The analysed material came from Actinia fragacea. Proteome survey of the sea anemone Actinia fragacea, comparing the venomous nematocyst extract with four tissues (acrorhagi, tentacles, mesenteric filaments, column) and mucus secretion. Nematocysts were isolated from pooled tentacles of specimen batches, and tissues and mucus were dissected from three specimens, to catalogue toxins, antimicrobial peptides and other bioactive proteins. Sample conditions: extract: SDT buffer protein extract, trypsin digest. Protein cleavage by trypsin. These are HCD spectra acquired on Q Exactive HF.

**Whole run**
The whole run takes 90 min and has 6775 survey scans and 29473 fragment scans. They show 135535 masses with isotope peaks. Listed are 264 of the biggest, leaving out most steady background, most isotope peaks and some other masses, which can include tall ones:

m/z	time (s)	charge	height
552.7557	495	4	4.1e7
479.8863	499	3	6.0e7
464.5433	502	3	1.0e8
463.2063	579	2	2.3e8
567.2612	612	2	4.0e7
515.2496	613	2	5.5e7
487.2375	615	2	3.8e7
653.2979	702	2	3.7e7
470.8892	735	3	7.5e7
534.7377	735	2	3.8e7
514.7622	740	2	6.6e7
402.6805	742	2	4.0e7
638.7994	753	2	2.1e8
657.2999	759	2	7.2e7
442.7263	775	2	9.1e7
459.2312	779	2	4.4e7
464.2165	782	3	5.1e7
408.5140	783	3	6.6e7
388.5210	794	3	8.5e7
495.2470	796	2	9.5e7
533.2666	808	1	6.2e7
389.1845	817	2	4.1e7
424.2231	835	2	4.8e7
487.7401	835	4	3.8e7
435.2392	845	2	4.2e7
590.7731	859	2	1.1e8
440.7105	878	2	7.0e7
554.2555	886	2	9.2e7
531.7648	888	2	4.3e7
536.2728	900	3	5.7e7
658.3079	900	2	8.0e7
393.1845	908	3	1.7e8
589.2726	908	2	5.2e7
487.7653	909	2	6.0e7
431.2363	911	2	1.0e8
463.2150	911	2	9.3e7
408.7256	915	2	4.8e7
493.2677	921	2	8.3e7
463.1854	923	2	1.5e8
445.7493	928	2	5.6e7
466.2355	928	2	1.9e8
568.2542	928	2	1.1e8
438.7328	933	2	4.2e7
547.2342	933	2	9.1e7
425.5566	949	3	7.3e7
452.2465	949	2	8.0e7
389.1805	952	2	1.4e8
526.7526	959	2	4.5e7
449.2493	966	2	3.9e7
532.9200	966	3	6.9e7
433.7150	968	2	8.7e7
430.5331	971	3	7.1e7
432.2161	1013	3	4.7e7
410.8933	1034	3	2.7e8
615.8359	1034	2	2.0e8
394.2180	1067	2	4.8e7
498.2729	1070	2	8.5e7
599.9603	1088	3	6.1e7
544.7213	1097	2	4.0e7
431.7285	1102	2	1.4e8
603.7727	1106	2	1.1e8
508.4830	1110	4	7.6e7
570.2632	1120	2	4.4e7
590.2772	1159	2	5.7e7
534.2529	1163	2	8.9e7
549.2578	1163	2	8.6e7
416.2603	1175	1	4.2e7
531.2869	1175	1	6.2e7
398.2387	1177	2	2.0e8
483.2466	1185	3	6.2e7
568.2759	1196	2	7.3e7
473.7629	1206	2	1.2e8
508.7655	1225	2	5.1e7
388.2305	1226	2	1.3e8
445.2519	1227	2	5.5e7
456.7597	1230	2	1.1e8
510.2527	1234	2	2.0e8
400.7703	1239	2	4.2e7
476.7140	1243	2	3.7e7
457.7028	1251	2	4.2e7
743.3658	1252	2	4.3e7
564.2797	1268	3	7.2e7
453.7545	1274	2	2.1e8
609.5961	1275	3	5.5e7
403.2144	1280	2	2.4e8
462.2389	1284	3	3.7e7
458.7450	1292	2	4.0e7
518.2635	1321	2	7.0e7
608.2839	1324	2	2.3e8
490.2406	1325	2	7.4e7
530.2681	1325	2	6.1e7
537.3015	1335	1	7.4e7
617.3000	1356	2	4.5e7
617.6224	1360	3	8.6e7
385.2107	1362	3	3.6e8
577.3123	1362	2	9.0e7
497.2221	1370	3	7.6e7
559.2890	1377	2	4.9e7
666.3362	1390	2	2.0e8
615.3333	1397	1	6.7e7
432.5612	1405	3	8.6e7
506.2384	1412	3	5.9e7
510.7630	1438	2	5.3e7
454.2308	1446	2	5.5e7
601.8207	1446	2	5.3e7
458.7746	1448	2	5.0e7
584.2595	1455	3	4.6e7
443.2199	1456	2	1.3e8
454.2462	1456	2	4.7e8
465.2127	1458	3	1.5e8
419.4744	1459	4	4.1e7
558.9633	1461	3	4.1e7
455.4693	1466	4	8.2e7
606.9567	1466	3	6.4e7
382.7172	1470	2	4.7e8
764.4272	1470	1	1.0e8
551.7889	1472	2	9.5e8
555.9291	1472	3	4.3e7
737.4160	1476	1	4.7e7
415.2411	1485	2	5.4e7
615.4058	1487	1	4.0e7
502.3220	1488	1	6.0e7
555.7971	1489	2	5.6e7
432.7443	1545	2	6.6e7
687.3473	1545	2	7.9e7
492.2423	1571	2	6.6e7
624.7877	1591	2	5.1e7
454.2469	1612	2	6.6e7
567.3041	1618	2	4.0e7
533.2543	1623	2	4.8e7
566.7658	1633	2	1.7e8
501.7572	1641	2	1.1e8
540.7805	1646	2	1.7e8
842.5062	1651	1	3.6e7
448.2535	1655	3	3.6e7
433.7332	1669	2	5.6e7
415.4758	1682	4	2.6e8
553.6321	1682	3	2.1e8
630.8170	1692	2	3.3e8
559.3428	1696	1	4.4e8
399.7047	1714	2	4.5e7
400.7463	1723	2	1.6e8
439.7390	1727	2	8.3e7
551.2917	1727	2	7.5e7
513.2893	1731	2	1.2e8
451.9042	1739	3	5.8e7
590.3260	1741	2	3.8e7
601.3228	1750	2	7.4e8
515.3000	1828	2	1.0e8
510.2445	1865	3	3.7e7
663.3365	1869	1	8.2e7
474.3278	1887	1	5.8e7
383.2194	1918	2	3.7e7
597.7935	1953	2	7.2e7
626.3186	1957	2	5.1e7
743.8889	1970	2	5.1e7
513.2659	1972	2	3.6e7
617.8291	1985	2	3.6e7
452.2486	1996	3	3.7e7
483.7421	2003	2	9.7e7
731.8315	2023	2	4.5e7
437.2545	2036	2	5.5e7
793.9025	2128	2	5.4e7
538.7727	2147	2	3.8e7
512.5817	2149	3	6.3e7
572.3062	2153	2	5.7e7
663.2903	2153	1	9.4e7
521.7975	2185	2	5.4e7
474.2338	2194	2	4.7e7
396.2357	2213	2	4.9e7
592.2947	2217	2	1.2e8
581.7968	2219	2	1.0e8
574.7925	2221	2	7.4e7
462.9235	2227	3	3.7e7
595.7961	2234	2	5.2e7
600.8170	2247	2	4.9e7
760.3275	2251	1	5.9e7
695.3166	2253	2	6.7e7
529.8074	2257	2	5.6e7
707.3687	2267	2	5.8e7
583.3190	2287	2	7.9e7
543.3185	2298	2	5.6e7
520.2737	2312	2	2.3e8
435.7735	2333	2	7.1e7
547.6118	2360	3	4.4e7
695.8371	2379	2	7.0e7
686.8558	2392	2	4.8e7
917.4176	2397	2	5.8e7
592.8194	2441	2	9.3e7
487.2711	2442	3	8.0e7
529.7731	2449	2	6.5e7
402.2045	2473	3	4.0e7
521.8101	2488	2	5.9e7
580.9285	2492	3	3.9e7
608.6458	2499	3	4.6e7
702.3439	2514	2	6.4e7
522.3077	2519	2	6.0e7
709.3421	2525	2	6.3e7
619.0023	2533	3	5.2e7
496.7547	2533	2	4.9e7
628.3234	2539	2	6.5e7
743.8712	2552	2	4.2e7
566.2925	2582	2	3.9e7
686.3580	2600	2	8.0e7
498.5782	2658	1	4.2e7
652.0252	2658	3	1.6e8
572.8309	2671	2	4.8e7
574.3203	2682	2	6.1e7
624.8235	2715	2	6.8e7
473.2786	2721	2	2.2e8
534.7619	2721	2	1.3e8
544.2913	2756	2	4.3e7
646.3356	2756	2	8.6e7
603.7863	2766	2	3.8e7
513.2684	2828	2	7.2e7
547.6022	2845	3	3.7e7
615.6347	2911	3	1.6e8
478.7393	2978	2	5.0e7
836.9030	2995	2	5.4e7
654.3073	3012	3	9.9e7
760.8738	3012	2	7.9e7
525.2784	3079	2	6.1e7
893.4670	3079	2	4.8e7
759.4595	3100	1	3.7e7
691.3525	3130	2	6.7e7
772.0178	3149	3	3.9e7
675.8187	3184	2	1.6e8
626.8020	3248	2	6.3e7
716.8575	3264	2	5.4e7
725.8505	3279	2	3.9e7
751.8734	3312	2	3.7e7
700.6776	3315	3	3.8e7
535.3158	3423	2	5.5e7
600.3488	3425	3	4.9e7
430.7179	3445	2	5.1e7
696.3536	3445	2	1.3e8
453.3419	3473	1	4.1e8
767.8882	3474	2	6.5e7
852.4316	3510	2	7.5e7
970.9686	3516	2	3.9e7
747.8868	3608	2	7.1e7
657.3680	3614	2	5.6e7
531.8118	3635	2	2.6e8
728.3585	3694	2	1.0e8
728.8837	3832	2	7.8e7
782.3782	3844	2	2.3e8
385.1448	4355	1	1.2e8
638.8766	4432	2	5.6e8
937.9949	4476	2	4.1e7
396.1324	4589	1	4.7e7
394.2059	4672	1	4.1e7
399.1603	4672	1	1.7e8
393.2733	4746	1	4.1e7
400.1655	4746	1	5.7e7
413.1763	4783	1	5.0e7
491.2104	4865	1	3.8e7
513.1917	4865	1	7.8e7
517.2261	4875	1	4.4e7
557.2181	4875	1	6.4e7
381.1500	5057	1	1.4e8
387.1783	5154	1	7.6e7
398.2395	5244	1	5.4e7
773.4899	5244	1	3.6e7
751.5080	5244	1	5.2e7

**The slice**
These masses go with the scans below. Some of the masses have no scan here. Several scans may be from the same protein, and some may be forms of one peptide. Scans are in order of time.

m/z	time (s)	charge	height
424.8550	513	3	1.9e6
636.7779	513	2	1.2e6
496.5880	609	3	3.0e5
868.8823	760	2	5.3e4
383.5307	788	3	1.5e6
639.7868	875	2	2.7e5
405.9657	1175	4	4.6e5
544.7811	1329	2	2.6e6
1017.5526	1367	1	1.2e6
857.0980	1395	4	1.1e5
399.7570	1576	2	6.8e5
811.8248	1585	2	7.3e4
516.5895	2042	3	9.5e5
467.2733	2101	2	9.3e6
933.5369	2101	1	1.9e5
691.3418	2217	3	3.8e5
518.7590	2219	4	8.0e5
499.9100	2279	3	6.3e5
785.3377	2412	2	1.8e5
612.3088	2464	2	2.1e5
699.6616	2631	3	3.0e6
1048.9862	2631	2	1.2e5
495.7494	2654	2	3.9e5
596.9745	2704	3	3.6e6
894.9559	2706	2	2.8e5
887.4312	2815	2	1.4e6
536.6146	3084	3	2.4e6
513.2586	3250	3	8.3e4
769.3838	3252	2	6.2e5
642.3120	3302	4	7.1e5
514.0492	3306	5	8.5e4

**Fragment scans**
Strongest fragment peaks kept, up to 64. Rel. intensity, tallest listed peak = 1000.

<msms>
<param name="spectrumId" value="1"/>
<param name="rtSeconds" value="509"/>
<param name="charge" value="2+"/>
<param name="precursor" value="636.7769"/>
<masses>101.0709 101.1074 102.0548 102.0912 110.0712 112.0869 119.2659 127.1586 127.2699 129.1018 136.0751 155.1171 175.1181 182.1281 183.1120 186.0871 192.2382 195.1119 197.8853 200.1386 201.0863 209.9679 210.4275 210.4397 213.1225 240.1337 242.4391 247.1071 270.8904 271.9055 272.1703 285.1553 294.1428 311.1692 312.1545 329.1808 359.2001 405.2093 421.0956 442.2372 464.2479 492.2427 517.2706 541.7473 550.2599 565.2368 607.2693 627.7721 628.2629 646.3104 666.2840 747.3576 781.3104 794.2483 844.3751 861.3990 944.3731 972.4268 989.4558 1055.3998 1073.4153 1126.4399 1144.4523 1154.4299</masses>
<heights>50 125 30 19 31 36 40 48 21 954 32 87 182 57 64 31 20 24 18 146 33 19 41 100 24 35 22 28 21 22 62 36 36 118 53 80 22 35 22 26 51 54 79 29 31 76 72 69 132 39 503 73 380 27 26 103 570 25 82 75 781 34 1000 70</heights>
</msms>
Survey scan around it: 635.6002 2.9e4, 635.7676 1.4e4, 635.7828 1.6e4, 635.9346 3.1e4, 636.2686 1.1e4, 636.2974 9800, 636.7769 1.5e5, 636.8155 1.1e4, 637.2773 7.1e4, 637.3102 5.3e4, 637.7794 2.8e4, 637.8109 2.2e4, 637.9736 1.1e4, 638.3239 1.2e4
Plausible peptides: {"KAEYDTC[Carbamidomethyl]TER": "confident"}
Protein: Cytochrome b-c1 complex subunit 6, mitochondrial-like (LOC116295505, A0A6P8HS37, Actinia tenebrosa)
Marked peaks: y9 1144.4523, y8 1073.4153, y7 944.3731, y5 666.2840, y6 781.3104, y1 175.1181, b2 200.1386, prec-NH3²⁺ 628.2629, a1 101.1074, b3-H2O 311.1692, b3 329.1808, y4 565.2368, y8-H2O 1055.3998, b5 607.2693, prec-H2O²⁺ 627.7721, b2-NH3 183.1120, b2-H2O 182.1281, b4 492.2427, b3-NH3 312.1545, a4 464.2479, immonium R-NH3 112.0869, y3 405.2093, y9-H2O 1126.4399, internal AE 201.0863, immonium Y 136.0751, immonium E 102.0548

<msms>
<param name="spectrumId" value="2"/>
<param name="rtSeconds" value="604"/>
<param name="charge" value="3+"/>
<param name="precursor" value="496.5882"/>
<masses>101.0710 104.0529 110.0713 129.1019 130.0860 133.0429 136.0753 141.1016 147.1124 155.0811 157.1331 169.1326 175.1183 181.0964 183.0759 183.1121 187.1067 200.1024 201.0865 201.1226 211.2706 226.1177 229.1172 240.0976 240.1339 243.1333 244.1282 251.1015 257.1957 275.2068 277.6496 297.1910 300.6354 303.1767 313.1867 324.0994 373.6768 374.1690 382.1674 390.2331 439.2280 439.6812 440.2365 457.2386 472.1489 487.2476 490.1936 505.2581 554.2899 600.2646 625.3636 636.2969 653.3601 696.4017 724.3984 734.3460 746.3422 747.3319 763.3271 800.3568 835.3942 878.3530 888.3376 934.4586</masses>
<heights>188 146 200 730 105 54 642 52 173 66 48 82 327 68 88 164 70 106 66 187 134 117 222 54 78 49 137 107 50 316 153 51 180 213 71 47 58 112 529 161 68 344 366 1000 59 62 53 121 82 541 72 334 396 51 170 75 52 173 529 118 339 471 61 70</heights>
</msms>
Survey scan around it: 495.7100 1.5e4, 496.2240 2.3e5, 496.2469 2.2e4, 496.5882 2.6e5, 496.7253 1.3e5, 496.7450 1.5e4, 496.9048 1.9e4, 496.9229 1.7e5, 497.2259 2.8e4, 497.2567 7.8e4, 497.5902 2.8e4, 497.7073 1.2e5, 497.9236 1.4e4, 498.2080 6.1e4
Plausible peptides: {"KAEAGPVAQMDDKK": "confident"}
Protein: Protein lethal(2)essential for life-like (LOC116299494, A0A6P8I5Z7, Actinia tenebrosa)
Marked peaks: b5 457.2386, y1-H2O 129.1019, b7 653.3601, y7 835.3942, y5 636.2969, y2 275.2068, immonium Q 101.0710, y6-NH3 747.3319, y1 147.1124, b8 724.3984, b2-NH3 183.1121, y3 390.2331, b6²⁺ 277.6496, immonium M 104.0529, y4-H2O²⁺ 244.1282, y4 505.2581, internal AGP 226.1177, y6-NH3²⁺ 374.1690, y1-NH3 130.0860, b6 554.2899, a7 625.3636, y8 934.4586, y3-NH3²⁺ 187.1067, b5-H2O 439.2280, y4-H2O 487.2476, y6-H2O²⁺ 373.6768, internal MDDK 490.1936, y6-H2O 746.3422, a8 696.4017, y2-H2O 257.1957

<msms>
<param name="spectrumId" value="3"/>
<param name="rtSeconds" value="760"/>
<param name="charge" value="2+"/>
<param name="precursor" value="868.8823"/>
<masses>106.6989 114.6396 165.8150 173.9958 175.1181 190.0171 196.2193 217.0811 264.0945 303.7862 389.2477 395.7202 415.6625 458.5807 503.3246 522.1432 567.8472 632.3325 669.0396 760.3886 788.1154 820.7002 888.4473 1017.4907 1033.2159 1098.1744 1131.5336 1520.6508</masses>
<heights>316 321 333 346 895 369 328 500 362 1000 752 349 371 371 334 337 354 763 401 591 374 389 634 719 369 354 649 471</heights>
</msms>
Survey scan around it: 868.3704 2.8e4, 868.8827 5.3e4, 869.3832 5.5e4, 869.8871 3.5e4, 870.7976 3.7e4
Plausible peptides: {"SESTSNNEQQNETIR": "confident"}
Protein: GRIP and coiled-coil domain-containing protein 2-like isoform X1 (LOC116303111, A0A6P8INM4, Actinia tenebrosa)
Marked peaks: y1 175.1181, y5 632.3325, y3 389.2477, y8 1017.4907, y9 1131.5336, y7 888.4473, y6 760.3886, b2 217.0811

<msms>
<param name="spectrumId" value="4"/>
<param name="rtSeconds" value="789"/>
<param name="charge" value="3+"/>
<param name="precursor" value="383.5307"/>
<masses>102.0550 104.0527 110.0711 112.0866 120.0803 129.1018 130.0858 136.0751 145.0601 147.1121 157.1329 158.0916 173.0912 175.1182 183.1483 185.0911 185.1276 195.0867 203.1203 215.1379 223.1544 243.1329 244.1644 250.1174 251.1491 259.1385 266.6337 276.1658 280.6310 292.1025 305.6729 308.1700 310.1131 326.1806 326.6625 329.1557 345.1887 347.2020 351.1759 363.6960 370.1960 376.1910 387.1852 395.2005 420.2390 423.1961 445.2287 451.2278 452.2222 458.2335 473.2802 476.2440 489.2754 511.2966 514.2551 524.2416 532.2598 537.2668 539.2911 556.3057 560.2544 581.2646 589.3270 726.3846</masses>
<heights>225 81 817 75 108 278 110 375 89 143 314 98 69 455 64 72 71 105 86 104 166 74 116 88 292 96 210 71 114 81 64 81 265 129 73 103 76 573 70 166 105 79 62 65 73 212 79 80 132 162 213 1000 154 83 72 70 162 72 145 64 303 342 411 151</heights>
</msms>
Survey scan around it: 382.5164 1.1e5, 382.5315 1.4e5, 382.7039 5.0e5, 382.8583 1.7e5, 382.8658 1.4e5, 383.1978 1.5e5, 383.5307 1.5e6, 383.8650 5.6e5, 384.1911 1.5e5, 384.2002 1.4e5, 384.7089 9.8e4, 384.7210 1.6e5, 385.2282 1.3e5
Plausible peptides: {"DGHLHIEATR": "confident"}
Protein: Protein lethal(2)essential for life-like (LOC116299494, A0A6P8I5Z7, Actinia tenebrosa)
Marked peaks: y4 476.2440, immonium H 110.0711, y3 347.2020, y1 175.1182, y5 589.3270, b5 560.2544, internal HL 251.1491, b3 310.1131, immonium E 102.0550, b4 423.1961, y6²⁺ 363.6960, internal HL-CO 223.1544, y4-H2O 458.2335, a5 532.2598, y6 726.3846, y8³⁺ 326.1806, b5²⁺ 280.6310, internal GH 195.0867, internal IE-CO 215.1379, y1-NH3 158.0916, y2-NH3 259.1385, a2 145.0601, b3-H2O 292.1025, internal GHL 308.1700, internal HIEA 451.2278, internal GHLH 445.2287, y9³⁺ 345.1887, immonium R-NH3 112.0866, internal IE 243.1329, y7²⁺ 420.2390, y2 276.1658, internal AT 173.0912, a4 395.2005

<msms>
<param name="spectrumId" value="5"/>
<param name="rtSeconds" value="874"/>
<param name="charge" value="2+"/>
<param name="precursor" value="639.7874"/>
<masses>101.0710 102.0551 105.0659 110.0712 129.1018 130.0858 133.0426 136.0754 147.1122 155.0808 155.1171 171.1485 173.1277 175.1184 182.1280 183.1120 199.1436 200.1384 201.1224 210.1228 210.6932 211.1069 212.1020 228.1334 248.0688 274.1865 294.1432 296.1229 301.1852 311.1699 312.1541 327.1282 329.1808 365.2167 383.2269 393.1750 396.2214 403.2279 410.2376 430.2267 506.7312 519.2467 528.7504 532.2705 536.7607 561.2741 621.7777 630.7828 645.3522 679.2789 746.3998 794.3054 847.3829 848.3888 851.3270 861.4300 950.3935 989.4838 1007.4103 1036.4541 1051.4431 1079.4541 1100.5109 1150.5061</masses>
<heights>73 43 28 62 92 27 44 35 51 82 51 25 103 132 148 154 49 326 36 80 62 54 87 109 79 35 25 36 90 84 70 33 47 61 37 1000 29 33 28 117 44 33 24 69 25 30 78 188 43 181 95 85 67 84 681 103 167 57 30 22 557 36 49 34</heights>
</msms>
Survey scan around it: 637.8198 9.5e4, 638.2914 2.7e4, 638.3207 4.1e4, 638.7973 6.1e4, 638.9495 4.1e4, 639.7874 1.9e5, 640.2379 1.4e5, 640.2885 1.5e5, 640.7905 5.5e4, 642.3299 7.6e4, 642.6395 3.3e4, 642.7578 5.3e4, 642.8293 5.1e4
Plausible peptides: {"QVTVGDC[Carbamidomethyl]NTER": "confident"}
Protein: Acyl-CoA-binding protein-like (LOC116298362, A0A6P8I5E6, Actinia tenebrosa)
Marked peaks: y7 851.3270, y9 1051.4431, a2 200.1384, prec-H2O²⁺ 630.7828, y5 679.2789, y8 950.3935, internal VT-H2O 183.1120, y1 175.1184, b2 228.1334, internal VT-CO 173.1277, a3 301.1852, y6 794.3054, b3-H2O 311.1699, b2-H2O 210.1228, a1 101.0710, b3-NH3 312.1541, b2-NH3 211.1069, b3 329.1808, immonium C(cam) 133.0426, immonium E 102.0551, internal VT 201.1224, y10 1150.5061, y4 519.2467, b4-H2O 410.2376

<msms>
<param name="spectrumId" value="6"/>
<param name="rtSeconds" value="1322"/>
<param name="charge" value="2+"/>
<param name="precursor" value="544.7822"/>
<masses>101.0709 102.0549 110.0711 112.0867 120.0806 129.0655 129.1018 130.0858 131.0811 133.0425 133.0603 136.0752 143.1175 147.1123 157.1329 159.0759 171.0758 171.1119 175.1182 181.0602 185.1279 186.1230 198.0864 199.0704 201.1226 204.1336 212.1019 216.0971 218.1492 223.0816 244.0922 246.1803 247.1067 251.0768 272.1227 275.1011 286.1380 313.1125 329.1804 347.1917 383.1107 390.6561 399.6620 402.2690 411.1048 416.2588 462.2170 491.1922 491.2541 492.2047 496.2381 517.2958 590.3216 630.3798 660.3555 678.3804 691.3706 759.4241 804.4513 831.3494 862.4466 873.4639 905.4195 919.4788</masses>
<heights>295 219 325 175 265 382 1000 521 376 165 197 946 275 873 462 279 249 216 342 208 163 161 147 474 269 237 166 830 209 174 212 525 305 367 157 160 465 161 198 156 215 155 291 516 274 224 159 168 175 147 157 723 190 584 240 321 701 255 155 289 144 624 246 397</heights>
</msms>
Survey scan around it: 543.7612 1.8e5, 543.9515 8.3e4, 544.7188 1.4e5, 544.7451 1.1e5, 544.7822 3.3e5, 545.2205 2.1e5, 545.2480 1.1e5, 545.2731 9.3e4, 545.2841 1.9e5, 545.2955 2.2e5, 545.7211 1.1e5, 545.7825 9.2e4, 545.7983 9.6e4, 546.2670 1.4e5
Plausible peptides: {"TNNEIDGVVK": "confident"}
Protein: Dihydrolipoyl dehydrogenase (LOC116287806, A0A6P8H1U8, Actinia tenebrosa)
Marked peaks: y1-H2O 129.1018, y1 147.1123, b2 216.0971, y5 517.2958, y8 873.4639, y6 630.3798, y2 246.1803, y1-NH3 130.0858, y4 402.2690, b2-NH3 199.0704, internal IDG 286.1380, y7 759.4241, immonium E 102.0549, b3-NH3 313.1125, internal DGV 272.1227, b2-H2O 198.0864

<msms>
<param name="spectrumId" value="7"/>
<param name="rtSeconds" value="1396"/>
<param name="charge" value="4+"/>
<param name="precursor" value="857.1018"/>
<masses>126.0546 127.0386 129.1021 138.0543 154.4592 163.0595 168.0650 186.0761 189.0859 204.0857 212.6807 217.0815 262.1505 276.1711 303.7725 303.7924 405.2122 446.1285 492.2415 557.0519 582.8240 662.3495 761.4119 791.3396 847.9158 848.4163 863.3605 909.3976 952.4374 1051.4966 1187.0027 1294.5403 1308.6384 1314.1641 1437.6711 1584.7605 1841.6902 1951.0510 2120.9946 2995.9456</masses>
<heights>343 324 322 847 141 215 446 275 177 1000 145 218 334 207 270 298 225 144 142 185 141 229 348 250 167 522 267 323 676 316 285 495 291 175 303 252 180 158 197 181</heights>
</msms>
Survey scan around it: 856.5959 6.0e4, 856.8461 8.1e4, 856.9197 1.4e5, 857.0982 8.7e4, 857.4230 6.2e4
Plausible peptides: unknown

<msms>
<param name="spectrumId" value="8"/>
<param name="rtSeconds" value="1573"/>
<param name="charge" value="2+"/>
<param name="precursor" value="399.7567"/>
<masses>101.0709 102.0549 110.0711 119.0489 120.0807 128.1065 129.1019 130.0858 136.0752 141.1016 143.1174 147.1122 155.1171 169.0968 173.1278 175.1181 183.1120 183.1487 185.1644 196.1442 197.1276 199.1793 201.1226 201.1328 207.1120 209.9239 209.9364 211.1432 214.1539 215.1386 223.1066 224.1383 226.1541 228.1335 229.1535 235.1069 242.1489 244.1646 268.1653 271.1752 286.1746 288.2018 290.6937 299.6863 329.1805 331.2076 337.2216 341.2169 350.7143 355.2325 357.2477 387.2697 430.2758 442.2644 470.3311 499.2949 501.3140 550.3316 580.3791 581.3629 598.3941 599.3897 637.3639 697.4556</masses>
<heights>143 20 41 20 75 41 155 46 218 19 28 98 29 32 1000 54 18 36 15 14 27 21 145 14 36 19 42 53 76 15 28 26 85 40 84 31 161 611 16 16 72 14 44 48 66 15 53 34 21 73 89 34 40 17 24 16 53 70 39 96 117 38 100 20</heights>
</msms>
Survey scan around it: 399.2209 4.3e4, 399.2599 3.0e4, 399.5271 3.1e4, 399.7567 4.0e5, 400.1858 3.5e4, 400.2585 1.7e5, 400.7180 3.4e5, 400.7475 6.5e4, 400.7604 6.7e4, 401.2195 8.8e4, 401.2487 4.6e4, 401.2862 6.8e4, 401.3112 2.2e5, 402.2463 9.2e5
Plausible peptides: {"TVQIIPK": "confident"}
Protein: Uncharacterized protein LOC116288338 (LOC116288338, A0A6P8H3M4, Actinia tenebrosa)
Marked peaks: a2 173.1278, y2 244.1646, internal QI 242.1489, y1-H2O 129.1019, b2 201.1226, immonium Q 101.0709, y5 598.3941, y1 147.1122, y5-NH3 581.3629, y3 357.2477, y2-H2O 226.1541, internal QI-CO 214.1539, internal QII 355.2325, b3 329.1805, internal IP 211.1432, y1-NH3 130.0858, internal VQ 228.1335, internal IP-CO 183.1487, internal VQI 341.2169, y4 470.3311, y6 697.4556, b2-H2O 183.1120, b4 442.2644

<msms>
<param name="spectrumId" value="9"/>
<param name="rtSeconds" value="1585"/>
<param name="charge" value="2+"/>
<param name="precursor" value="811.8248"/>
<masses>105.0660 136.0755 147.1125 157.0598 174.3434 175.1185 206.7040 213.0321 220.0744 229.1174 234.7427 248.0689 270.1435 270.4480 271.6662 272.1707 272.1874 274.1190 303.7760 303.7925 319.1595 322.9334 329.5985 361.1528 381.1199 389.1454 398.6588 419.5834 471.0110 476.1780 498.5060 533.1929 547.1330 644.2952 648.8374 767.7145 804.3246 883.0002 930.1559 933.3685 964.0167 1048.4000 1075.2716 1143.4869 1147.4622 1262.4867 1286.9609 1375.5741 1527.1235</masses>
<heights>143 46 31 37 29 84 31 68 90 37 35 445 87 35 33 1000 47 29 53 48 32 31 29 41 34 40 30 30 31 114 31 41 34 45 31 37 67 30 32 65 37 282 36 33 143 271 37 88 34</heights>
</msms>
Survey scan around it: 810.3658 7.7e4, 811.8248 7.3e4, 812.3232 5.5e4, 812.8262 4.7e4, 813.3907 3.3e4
Plausible peptides: {"SC[Carbamidomethyl]IDVDEC[Carbamidomethyl]QEDPR": "confident"}
Protein: Fibrillin-2-like (LOC116300762, A0A6P8IFT4, Actinia tenebrosa)
Marked peaks: y2 272.1707, b2 248.0689, y8 1048.4000, y10 1262.4867, y9 1147.4622, b4 476.1780, a2 220.0744, y11 1375.5741, y1 175.1185, y6 804.3246, y7 933.3685, y5 644.2952, b3 361.1528, internal C[Carbamidomethyl]ID 389.1454, internal ID 229.1174, internal C[Carbamidomethyl]I 274.1190

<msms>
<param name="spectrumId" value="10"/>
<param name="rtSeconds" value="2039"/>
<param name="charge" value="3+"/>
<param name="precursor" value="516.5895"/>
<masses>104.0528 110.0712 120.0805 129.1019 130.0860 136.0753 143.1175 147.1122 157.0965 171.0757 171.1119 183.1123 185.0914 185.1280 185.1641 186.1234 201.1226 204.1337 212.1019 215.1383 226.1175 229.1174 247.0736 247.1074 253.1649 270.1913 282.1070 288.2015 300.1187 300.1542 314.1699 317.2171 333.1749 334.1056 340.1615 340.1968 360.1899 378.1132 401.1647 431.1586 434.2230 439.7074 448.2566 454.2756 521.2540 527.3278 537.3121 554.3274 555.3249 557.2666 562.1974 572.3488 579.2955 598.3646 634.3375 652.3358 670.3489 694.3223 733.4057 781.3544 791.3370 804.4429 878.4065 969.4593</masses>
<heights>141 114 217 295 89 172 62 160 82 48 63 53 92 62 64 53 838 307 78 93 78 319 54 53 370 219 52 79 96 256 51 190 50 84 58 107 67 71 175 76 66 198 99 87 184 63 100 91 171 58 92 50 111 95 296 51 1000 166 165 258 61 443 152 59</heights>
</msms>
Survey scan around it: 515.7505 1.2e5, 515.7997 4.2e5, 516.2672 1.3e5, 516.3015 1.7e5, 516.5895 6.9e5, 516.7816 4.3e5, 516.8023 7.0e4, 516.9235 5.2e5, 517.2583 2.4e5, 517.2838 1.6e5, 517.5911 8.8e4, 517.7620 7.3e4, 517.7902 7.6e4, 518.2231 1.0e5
Plausible peptides: not identified

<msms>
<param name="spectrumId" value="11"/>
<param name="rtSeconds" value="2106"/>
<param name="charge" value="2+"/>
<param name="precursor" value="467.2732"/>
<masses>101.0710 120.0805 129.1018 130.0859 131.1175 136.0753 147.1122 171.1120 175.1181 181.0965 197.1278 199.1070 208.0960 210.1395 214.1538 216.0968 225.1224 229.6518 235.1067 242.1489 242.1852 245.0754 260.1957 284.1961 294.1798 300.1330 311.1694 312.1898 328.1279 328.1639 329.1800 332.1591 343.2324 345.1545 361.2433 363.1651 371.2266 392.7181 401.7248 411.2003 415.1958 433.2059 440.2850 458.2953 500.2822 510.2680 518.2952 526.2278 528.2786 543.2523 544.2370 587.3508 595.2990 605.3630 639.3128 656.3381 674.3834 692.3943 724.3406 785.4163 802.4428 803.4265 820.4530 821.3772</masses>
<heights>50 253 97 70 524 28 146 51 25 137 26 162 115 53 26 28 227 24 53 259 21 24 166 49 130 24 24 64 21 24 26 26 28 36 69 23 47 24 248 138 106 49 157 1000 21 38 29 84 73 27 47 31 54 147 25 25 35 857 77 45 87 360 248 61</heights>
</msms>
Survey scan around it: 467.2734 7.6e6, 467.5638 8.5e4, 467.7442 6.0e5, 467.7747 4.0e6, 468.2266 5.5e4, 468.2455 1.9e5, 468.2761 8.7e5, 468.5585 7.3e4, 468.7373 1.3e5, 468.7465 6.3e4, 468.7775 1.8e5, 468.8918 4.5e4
Plausible peptides: {"IQSFPTIK": "confident"}
Protein: Protein disulfide-isomerase (LOC116295368, A0A6P8I2E5, Actinia tenebrosa)
Marked peaks: y4 458.2953, y6 692.3943, y7-NH3 803.4265, b2 242.1489, immonium F 120.0805, y7 820.4530, y7-H2O²⁺ 401.7248, b2-NH3 225.1224, y2 260.1957, internal PT 199.1070, y4-H2O 440.2850, y5 605.3630, y1 147.1122, internal PT-H2O 181.0965, y5-H2O²⁺ 294.1798, y1-H2O 129.1018, y7-H2O 802.4428, y1-NH3 130.0859, y3 361.2433, internal PTI 312.1898, internal SF 235.1067, internal PT-CO 171.1120, immonium Q 101.0710, internal SFPT 433.2059, internal QSF-H2O 345.1545, y6-H2O 674.3834, y5-H2O 587.3508, internal QS 216.0968, y3-H2O 343.2324, internal SFP 332.1591, b3 329.1800, a2 214.1538, b6-H2O 656.3381, b3-H2O 311.1694, y4²⁺ 229.6518, internal QSF 363.1651, y2-H2O 242.1852

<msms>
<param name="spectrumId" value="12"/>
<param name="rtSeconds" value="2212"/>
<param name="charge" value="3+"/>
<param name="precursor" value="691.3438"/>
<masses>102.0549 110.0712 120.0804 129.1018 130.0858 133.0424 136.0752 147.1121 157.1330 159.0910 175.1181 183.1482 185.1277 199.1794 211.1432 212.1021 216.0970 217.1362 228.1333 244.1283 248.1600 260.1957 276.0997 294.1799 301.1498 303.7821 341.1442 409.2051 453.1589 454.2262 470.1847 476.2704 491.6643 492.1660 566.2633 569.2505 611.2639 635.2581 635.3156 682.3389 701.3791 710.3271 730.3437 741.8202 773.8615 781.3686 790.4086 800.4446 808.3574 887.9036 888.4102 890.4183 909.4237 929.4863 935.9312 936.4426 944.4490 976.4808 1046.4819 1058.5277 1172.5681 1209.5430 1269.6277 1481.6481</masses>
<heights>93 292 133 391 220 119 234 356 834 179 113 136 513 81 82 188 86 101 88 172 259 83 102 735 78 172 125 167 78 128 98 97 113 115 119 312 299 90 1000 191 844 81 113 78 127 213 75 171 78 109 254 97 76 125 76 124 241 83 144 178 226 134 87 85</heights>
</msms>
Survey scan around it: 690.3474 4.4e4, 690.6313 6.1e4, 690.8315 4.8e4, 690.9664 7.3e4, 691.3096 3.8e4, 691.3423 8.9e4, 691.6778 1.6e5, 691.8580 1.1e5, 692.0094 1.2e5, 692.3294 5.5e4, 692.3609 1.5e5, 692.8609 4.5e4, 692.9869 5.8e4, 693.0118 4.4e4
Plausible peptides: {"ALLNNSHLYHQAVSDDFK": "confident"}
Protein: Dihydrolipoyl dehydrogenase (LOC116287806, A0A6P8H1U8, Actinia tenebrosa)
Marked peaks: a2 157.1330, y2 294.1799, b2 185.1277, y1-H2O 129.1018, y1 147.1121, y5 611.2639, immonium H 110.0712, y16²⁺ 944.4490, immonium Y 136.0752, y1-NH3 130.0858, y7 781.3686, y3 409.2051, y9 1046.4819, y10 1209.5430, immonium F 120.0804, y13²⁺ 773.8615, y12²⁺ 730.3437, y15²⁺ 887.9036, internal LN 228.1333, y6 710.3271, y16-NH3²⁺ 935.9312, y8 909.4237

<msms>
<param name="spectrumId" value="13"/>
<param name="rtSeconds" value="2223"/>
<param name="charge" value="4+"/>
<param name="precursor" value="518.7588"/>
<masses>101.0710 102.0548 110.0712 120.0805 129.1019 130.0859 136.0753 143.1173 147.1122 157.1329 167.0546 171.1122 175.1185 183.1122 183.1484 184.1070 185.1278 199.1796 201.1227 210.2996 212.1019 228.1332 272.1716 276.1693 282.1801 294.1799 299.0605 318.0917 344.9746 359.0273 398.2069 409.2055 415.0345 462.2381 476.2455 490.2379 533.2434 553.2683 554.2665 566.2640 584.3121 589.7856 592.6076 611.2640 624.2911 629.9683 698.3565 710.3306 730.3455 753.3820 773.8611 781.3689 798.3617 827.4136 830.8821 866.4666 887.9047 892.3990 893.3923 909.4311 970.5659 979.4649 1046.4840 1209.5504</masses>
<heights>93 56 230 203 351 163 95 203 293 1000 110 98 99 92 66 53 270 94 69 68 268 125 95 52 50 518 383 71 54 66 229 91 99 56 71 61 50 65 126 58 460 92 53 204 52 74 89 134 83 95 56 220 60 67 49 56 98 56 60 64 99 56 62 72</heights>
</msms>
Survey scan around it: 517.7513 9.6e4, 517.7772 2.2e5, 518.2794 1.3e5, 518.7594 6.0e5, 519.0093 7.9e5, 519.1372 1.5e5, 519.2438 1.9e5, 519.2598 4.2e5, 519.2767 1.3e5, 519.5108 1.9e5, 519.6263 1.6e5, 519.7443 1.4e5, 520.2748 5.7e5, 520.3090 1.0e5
Same neutral mass as scan 12, in a different charge state and at about the same time. Recurring here: scan 12's y6, y7, y8, y9, y10, y12²⁺, y13²⁺ and y15²⁺.
Plausible peptides: {"ALLNNSHLYHQAVSDDFK": "confident"}
Protein: Dihydrolipoyl dehydrogenase (LOC116287806, A0A6P8H1U8, Actinia tenebrosa)
Marked peaks: a2 157.1329, y2 294.1799, y1-H2O 129.1019, y1 147.1122, b2 185.1278, immonium H 110.0712, y7 781.3689, y5 611.2640, internal AV-CO 143.1173, immonium F 120.0805, y1-NH3 130.0859, y6 710.3306, internal LN 228.1332, internal AV 171.1122, y15²⁺ 887.9047, immonium Y 136.0753, immonium Q 101.0710, y3 409.2055, y12²⁺ 730.3455, y16³⁺ 629.9683, y10 1209.5504, internal SDD 318.0917, y8 909.4311, y9 1046.4840, y13²⁺ 773.8611, y8-NH3 892.3990, y2-H2O 276.1693, y14²⁺ 830.8821

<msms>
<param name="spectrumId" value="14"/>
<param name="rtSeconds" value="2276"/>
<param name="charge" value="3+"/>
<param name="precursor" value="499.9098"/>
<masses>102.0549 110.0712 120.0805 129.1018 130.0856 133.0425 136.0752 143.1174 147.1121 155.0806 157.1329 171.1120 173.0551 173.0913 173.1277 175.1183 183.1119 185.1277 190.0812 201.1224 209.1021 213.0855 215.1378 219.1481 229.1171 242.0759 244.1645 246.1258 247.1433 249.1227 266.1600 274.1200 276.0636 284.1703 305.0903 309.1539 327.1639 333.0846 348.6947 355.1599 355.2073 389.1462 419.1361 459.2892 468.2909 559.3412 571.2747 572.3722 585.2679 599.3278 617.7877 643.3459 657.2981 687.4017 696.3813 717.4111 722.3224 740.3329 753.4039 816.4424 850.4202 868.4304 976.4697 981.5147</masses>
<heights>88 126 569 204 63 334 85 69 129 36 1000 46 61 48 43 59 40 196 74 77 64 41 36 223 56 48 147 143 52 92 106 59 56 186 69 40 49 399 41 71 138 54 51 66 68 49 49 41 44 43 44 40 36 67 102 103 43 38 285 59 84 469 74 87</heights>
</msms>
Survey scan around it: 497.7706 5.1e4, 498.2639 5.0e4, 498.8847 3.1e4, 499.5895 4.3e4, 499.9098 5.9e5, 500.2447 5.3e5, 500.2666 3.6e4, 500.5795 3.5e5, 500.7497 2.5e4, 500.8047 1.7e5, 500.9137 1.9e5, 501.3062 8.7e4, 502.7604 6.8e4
Plausible peptides: {"AIGDC[Carbamidomethyl]IDGPMLAHK": "confident"}
Protein: Dihydrolipoyl dehydrogenase (LOC116287806, A0A6P8H1U8, Actinia tenebrosa)
Marked peaks: a2 157.1329, y8 868.4304, internal GDC[Carbamidomethyl] 333.0846, immonium C(cam) 133.0425, y7 753.4039, y1-H2O 129.1018, b2 185.1277, y2 284.1703, internal C[Carbamidomethyl]I-CO 246.1258, y3 355.2073, y1 147.1121, immonium H 110.0712, y2-H2O 266.1600, y6 696.3813, y9 981.5147, y8-H2O 850.4202, internal ID-CO 201.1224, internal IG-CO 143.1174, y4 468.2909, internal AH 209.1021, y1-NH3 130.0856, internal GD 173.0551, internal C[Carbamidomethyl]I 274.1200, internal DC[Carbamidomethyl] 276.0636, internal ID 229.1171, internal DC[Carbamidomethyl]I 389.1462, y10²⁺ 571.2747, internal IG 171.1120, y5 599.3278, y6²⁺ 348.6947, y12²⁺ 657.2981, internal GP 155.0806

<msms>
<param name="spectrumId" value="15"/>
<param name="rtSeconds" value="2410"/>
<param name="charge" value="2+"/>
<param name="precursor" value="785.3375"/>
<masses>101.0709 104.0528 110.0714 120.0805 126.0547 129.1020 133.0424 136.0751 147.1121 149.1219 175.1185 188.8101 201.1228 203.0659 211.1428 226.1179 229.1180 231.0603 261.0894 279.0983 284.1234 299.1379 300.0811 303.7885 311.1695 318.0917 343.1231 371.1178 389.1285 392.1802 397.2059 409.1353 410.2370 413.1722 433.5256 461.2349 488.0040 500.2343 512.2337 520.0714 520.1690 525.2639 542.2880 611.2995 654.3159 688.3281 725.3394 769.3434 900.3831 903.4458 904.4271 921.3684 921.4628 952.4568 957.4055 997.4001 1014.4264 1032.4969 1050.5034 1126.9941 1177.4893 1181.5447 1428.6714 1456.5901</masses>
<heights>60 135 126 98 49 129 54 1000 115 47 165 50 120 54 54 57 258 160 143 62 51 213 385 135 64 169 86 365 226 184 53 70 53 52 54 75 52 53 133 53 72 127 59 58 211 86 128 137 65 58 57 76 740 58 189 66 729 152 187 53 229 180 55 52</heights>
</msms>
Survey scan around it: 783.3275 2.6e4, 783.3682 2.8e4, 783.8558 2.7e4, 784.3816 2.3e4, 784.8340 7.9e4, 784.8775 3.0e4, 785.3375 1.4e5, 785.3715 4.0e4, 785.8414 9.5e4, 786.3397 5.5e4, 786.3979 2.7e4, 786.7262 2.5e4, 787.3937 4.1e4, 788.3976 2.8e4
Plausible peptides: {"IDYYGGMDSTYQR picked at isotope +1": "confident"}
Protein: Digestive cysteine proteinase 2-like (LOC116287294, A0A6P8H074, Actinia tenebrosa)
Marked peaks: immonium Y 136.0751, y9 1014.4264, b2 229.1180, y10 1177.4893, y5 654.3159, y8 957.4055, b3 392.1802, y1 175.1185, y6 769.3434, immonium M 104.0528, a2 201.1228, y9-NH3 997.4001, y7 900.3831, immonium Q 101.0709

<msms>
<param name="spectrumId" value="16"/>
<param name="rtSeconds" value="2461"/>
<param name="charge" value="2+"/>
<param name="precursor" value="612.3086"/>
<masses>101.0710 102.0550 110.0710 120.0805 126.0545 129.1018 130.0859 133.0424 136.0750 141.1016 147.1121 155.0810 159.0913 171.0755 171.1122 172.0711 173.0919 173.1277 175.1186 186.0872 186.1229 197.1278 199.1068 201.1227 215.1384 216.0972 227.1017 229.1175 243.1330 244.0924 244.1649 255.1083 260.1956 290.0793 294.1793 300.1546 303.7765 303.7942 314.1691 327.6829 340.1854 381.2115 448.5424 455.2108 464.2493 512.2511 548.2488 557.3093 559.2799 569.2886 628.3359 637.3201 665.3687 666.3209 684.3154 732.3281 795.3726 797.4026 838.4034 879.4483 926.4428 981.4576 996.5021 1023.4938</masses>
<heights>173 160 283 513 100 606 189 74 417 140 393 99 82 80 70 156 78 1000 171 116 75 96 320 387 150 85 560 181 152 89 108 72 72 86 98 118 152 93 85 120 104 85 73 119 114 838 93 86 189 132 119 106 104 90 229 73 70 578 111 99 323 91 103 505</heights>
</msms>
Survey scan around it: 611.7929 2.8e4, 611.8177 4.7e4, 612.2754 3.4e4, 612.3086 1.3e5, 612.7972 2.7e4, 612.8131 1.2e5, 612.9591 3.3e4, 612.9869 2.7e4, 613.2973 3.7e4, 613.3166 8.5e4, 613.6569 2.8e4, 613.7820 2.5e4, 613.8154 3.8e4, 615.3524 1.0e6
Plausible peptides: {"TVPEIDTSSFK": "confident"}
Protein: Isochorismatase domain-containing protein 2-like (LOC116298795, A0A6P8ID43, Actinia tenebrosa)
Marked peaks: a2 173.1277, y9²⁺ 512.2511, y1-H2O 129.1018, y7 797.4026, internal PE 227.1017, immonium F 120.0805, y9 1023.4938, y1 147.1121, b2 201.1227, y8 926.4428, internal PE-CO 199.1068, y6 684.3154, y1-NH3 130.0859, internal ID 229.1175, immonium E 102.0550, internal EI 243.1330, internal EI-CO 215.1384, y5 569.2886, y8-NH3²⁺ 455.2108, b6-H2O 637.3201, internal PEI 340.1854, y2 294.1793, internal VP 197.1278, y3 381.2115

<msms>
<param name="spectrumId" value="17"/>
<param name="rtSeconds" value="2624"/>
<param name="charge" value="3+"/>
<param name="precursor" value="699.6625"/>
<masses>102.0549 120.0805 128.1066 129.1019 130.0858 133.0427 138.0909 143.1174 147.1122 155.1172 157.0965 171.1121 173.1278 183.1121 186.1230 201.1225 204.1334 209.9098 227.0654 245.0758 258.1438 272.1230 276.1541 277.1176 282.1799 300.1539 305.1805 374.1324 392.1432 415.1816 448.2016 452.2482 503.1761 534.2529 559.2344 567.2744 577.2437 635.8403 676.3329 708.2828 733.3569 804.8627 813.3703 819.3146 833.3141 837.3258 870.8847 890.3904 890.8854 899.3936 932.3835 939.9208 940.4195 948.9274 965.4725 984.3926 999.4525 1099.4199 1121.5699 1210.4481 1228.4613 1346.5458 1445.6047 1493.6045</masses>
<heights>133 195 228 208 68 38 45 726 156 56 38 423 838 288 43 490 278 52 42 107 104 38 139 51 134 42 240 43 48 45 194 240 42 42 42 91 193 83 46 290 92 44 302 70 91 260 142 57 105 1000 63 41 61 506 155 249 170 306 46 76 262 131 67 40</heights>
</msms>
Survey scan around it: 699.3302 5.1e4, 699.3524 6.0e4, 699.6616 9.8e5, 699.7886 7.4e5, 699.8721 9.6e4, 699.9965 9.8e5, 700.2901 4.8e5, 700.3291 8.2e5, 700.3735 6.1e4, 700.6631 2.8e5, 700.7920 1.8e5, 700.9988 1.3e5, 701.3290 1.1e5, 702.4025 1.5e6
Plausible peptides: {"VTVGDC[Carbamidomethyl]NTERPGMIDFTGK": "confident"}
Protein: Acyl-CoA-binding protein-like (LOC116298362, A0A6P8I5E6, Actinia tenebrosa)
Marked peaks: y16²⁺ 899.3936, a2 173.1278, y17²⁺ 948.9274, b2 201.1225, y14²⁺ 813.3703, b2-H2O 183.1121, y2 204.1334, y3 305.1805, y4 452.2482, y1-H2O 129.1019, immonium F 120.0805, y18²⁺ 999.4525, y1 147.1122, y9 965.4725, y15²⁺ 870.8847, b3-H2O 282.1799, immonium E 102.0549, y16-NH3²⁺ 890.8854, internal TVG 258.1438, y13²⁺ 733.3569, y5 567.2744, y1-NH3 130.0858, y17-NH3²⁺ 940.4195, y16-H2O²⁺ 890.3904, y12²⁺ 676.3329, y10 1121.5699, y14-NH3²⁺ 804.8627, y2-H2O 186.1230, y17-H2O²⁺ 939.9208, immonium C(cam) 133.0427, internal VGD 272.1230, internal VG 157.0965

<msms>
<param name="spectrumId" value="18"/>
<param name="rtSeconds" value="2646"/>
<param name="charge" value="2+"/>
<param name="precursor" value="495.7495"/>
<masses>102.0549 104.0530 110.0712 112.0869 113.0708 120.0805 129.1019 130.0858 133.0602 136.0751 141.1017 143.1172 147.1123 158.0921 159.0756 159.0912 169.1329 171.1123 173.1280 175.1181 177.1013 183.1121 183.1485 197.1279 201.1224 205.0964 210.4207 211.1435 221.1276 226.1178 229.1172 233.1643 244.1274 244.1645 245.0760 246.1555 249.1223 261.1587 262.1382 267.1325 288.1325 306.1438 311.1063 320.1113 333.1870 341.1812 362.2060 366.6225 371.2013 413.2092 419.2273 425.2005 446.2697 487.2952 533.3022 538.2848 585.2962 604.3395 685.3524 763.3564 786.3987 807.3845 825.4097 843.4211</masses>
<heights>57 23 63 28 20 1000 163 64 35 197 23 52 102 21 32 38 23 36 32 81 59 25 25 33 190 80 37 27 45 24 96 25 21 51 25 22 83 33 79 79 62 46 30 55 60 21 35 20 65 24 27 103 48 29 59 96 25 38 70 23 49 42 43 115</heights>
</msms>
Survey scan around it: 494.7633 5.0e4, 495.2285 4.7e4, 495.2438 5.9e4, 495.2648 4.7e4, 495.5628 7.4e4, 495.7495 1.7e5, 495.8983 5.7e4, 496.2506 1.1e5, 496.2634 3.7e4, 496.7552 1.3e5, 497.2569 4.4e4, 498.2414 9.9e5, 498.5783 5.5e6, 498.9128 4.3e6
Plausible peptides: {"FGTFLYDK": "confident"}
Protein: Sodium/potassium-transporting ATPase subunit beta-1-like (LOC116291650, A0A6P8HFV6, Actinia tenebrosa)
Marked peaks: immonium F 120.0805, immonium Y 136.0751, y1-H2O 129.1019, y7 843.4211, y3 425.2005, y1 147.1123, y4 538.2848, internal TF 249.1223, b2 205.0964, y2 262.1382, y5 685.3524, y1-NH3 130.0858, b3-H2O 288.1325, a2 177.1013, y6 786.3987, b3 306.1438, internal TF-CO 221.1276, y7-H2O 825.4097, internal TFL 362.2060, internal FL 261.1587, internal GT 159.0756, internal GTFL 419.2273, internal FL-CO 233.1643, y7-H2O²⁺ 413.2092, y2-H2O 244.1274

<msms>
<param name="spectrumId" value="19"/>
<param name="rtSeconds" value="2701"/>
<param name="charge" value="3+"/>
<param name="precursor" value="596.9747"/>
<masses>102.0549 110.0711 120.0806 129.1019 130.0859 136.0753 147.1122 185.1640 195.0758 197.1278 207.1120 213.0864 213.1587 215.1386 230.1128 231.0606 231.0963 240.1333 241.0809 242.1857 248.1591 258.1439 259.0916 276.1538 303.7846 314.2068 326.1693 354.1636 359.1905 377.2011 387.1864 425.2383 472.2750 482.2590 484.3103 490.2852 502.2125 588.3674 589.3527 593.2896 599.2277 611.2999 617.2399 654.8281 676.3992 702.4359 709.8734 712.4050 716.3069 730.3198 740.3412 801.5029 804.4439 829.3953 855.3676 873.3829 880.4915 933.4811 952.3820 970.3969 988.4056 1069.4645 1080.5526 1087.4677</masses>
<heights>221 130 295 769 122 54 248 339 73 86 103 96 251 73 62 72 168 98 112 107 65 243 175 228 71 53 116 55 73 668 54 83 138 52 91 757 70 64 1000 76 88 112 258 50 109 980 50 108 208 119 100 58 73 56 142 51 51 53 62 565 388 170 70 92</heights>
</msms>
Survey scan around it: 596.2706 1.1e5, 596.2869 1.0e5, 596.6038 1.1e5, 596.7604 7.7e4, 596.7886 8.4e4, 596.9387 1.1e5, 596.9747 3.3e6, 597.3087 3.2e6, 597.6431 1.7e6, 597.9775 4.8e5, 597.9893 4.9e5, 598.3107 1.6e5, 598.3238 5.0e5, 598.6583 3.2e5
Plausible peptides: {"EEIKEEDDVLVLTEK": "confident"}
Protein: Protein disulfide-isomerase (LOC116295368, A0A6P8I2E5, Actinia tenebrosa)
Marked peaks: y5 589.3527, y6 702.4359, y1-H2O 129.1019, y4 490.2852, y3 377.2011, b8-H2O 970.3969, b8 988.4056, internal VL-CO 185.1640, internal VL 213.1587, y1 147.1122, y2-H2O 258.1439, y2 276.1538, a1 102.0549, b2 259.0916, b9-H2O 1069.4645, a2 231.0963, b7-H2O 855.3676, y4-H2O 472.2750, y1-NH3 130.0859, b2-H2O 241.0809, b5-H2O 611.2999, internal IK 242.1857, b6-H2O 740.3412, b9 1087.4677, internal LT-H2O 197.1278, internal LT 215.1386, y3-H2O 359.1905, internal DD 231.0606, internal KEED 502.2125, y7 801.5029, b3-H2O 354.1636, internal KEE 387.1864, internal VLT 314.2068, b4-H2O 482.2590, b7 873.3829

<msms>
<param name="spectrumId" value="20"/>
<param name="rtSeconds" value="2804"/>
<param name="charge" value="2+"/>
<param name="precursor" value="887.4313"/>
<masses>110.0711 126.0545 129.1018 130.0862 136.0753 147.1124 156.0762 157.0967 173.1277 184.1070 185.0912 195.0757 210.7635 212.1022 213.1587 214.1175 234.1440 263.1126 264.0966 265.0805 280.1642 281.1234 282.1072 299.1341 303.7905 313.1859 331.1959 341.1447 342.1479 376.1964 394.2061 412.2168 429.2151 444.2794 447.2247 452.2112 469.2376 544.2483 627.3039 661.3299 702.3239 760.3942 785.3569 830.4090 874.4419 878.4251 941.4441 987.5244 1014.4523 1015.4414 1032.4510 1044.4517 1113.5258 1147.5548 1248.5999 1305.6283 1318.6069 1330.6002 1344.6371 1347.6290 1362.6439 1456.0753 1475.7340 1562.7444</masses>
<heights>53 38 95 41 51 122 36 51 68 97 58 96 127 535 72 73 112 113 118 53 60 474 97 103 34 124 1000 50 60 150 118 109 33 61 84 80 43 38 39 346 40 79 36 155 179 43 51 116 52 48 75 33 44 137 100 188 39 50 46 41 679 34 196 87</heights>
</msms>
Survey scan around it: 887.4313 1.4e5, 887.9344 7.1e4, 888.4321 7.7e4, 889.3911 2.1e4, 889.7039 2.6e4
Plausible peptides: {"NPSLGGTC[Carbamidomethyl]LNVGC[Carbamidomethyl]IPSK": "confident"}
Protein: Dihydrolipoyl dehydrogenase (LOC116287806, A0A6P8H1U8, Actinia tenebrosa)
Marked peaks: y3 331.1959, y13 1362.6439, b2 212.1022, b3-H2O 281.1234, y6 661.3299, y14 1475.7340, y12 1305.6283, y8 874.4419, y16²⁺ 830.4090, y10 1147.5548, y3-H2O 313.1859, y1 147.1124, b4-H2O 394.2061, y9 987.5244, y2 234.1440, b4 412.2168, b3 299.1341, y11 1248.5999, a2 184.1070, b3-NH3 282.1072, b2-NH3 195.0757, y1-H2O 129.1018, b5-NH3 452.2112, y7 760.3942, internal NV 214.1175, y4 444.2794, internal PS 185.0912, internal VG 157.0967, y13-H2O 1344.6371, b11 1113.5258, b5 469.2376, prec-H2O²⁺ 878.4251, y1-NH3 130.0862, b7 627.3039, y8-NH3²⁺ 429.2151

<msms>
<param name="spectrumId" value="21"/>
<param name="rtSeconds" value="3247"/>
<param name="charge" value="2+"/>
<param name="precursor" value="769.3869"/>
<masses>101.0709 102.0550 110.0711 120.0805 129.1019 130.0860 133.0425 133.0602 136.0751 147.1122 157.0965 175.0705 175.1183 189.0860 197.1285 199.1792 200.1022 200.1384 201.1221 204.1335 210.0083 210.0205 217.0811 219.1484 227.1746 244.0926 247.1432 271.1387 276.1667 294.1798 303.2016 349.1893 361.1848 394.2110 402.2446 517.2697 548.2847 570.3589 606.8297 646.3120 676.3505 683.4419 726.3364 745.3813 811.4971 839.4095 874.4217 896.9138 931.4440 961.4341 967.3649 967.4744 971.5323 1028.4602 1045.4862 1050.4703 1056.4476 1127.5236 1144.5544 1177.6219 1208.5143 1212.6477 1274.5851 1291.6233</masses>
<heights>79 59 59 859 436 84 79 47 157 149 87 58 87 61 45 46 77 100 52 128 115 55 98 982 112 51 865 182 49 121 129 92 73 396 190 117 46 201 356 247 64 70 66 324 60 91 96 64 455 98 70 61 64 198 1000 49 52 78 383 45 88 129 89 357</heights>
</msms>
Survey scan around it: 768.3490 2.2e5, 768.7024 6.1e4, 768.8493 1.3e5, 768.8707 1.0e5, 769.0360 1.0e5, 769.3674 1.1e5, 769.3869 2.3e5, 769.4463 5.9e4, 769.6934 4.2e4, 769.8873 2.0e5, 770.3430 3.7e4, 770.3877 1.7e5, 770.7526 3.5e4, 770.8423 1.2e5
Plausible peptides: {"FVFVNGEVEDNLR": "confident"}
Protein: Protein disulfide-isomerase (LOC116295368, A0A6P8I2E5, Actinia tenebrosa)
Marked peaks: y9 1045.4862, a2 219.1484, b2 247.1432, immonium F 120.0805, y8 931.4440, b3 394.2110, y10 1144.5544, y11 1291.6233, y6 745.3813, y5 646.3120, y9-NH3 1028.4602, y3 402.2446, internal VNG 271.1387, y4 517.2697, y7 874.4217, y11-NH3 1274.5851, y1 175.1183, y10-NH3 1127.5236, internal FVN 361.1848, immonium E 102.0550

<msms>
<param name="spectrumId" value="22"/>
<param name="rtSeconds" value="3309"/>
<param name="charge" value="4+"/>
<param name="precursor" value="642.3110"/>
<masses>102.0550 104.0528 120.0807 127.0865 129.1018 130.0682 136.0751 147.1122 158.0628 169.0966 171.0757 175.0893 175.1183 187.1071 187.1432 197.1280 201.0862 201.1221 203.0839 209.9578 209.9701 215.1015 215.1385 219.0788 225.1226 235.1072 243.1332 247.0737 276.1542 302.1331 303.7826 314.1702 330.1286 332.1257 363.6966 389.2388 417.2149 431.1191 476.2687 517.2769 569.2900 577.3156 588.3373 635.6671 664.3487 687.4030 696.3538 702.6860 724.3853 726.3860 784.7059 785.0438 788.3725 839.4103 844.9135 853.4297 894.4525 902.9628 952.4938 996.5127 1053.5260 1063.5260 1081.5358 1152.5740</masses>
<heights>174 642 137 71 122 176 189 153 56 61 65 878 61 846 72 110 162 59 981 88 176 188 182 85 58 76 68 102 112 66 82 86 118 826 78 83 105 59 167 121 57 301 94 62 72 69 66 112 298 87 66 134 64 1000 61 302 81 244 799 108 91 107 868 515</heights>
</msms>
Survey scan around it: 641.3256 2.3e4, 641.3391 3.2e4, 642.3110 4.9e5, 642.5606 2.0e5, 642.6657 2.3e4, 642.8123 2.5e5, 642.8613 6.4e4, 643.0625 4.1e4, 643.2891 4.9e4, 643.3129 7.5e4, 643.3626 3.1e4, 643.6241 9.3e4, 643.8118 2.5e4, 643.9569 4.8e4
Compared with scan 4, the neutral mass is about 1417.64 Da heavier. The peaks in common include scan 4's y1, y6 and y6²⁺.
Plausible peptides: {"DVDMDSVVSNLDKDGHLHIEATR": "confident"}
Protein: Protein lethal(2)essential for life-like (LOC116299494, A0A6P8I5Z7, Actinia tenebrosa)
Marked peaks: a2 187.1071, y17²⁺ 952.4938, immonium M 104.0528, y15²⁺ 853.4297, y16²⁺ 902.9628, b2 215.1015, immonium E 102.0550, y21³⁺ 13C 785.0438, y9²⁺ 517.2769, b3 330.1286, y19³⁺ 702.6860, y19²⁺ 1053.5260, y6 726.3860, internal IEA 314.1702, y16-NH3²⁺ 894.4525, y6²⁺ 363.6966, y18³⁺ 664.3487, y12²⁺ 696.3538, y21³⁺ 784.7059, a3 302.1331, y1 175.1183, y15-NH3²⁺ 844.9135, y15³⁺ 569.2900

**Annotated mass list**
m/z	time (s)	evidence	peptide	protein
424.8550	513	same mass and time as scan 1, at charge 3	KAEYDTC[Carbamidomethyl]TER	Cytochrome b-c1 complex subunit 6, mitochondrial-like (A0A6P8HS37)
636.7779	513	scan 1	KAEYDTC[Carbamidomethyl]TER	Cytochrome b-c1 complex subunit 6, mitochondrial-like (A0A6P8HS37)
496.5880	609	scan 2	KAEAGPVAQMDDKK	Protein lethal(2)essential for life-like (A0A6P8I5Z7)
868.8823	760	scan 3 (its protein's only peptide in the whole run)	SESTSNNEQQNETIR	GRIP and coiled-coil domain-containing protein 2-like isoform X1 (A0A6P8INM4) (rests on one peptide)
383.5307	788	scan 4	DGHLHIEATR	Protein lethal(2)essential for life-like (A0A6P8I5Z7)
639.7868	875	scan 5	QVTVGDC[Carbamidomethyl]NTER	Acyl-CoA-binding protein-like (A0A6P8I5E6)
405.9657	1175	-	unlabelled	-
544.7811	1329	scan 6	TNNEIDGVVK	Dihydrolipoyl dehydrogenase (A0A6P8H1U8)
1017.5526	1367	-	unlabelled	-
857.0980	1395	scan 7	unlabelled	-
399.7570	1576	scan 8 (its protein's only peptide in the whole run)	TVQIIPK	Uncharacterized protein LOC116288338 (A0A6P8H3M4) (rests on one peptide)
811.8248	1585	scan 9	SC[Carbamidomethyl]IDVDEC[Carbamidomethyl]QEDPR	Fibrillin-2-like (A0A6P8IFT4)
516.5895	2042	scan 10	unlabelled	-
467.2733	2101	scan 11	IQSFPTIK	Protein disulfide-isomerase (A0A6P8I2E5)
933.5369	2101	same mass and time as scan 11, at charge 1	IQSFPTIK	Protein disulfide-isomerase (A0A6P8I2E5)
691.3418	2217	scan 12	ALLNNSHLYHQAVSDDFK	Dihydrolipoyl dehydrogenase (A0A6P8H1U8)
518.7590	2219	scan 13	ALLNNSHLYHQAVSDDFK	Dihydrolipoyl dehydrogenase (A0A6P8H1U8)
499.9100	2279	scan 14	AIGDC[Carbamidomethyl]IDGPMLAHK	Dihydrolipoyl dehydrogenase (A0A6P8H1U8)
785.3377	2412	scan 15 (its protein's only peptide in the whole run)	IDYYGGMDSTYQR picked at isotope +1	Digestive cysteine proteinase 2-like (A0A6P8H074) (rests on one peptide)
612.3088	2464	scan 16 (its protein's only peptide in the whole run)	TVPEIDTSSFK	Isochorismatase domain-containing protein 2-like (A0A6P8ID43) (rests on one peptide)
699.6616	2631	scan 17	VTVGDC[Carbamidomethyl]NTERPGMIDFTGK	Acyl-CoA-binding protein-like (A0A6P8I5E6)
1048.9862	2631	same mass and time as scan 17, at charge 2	VTVGDC[Carbamidomethyl]NTERPGMIDFTGK	Acyl-CoA-binding protein-like (A0A6P8I5E6)
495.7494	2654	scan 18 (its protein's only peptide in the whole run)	FGTFLYDK	Sodium/potassium-transporting ATPase subunit beta-1-like (A0A6P8HFV6) (rests on one peptide)
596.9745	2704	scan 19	EEIKEEDDVLVLTEK	Protein disulfide-isomerase (A0A6P8I2E5)
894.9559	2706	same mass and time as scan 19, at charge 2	EEIKEEDDVLVLTEK	Protein disulfide-isomerase (A0A6P8I2E5)
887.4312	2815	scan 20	NPSLGGTC[Carbamidomethyl]LNVGC[Carbamidomethyl]IPSK	Dihydrolipoyl dehydrogenase (A0A6P8H1U8)
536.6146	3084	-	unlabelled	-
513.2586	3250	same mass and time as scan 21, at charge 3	FVFVNGEVEDNLR	Protein disulfide-isomerase (A0A6P8I2E5)
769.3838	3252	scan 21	FVFVNGEVEDNLR	Protein disulfide-isomerase (A0A6P8I2E5)
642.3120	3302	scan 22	DVDMDSVVSNLDKDGHLHIEATR	Protein lethal(2)essential for life-like (A0A6P8I5Z7)
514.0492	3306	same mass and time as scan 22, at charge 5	DVDMDSVVSNLDKDGHLHIEATR	Protein lethal(2)essential for life-like (A0A6P8I5Z7)

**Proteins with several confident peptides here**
- Scans 2, 4 and 22: 3 peptides of Protein lethal(2)essential for life-like (LOC116299494, A0A6P8I5Z7, Actinia tenebrosa). These scans cover residues 115-128 and 180-202 of its 220 residues.
- Scans 5 and 17: 2 peptides of Acyl-CoA-binding protein-like (LOC116298362, A0A6P8I5E6, Actinia tenebrosa). These scans cover residues 33-52 of its 87 residues.
- Scans 6, 12, 13, 14 and 20: 4 peptides of Dihydrolipoyl dehydrogenase (LOC116287806, A0A6P8H1U8, Actinia tenebrosa). These scans cover residues 75-109, 354-367 and 433-442 of its 511 residues.
- Scans 11, 19 and 21: 3 peptides of Protein disulfide-isomerase (LOC116295368, A0A6P8I2E5, Actinia tenebrosa). These scans cover residues 18-32, 284-296 and 434-441 of its 517 residues.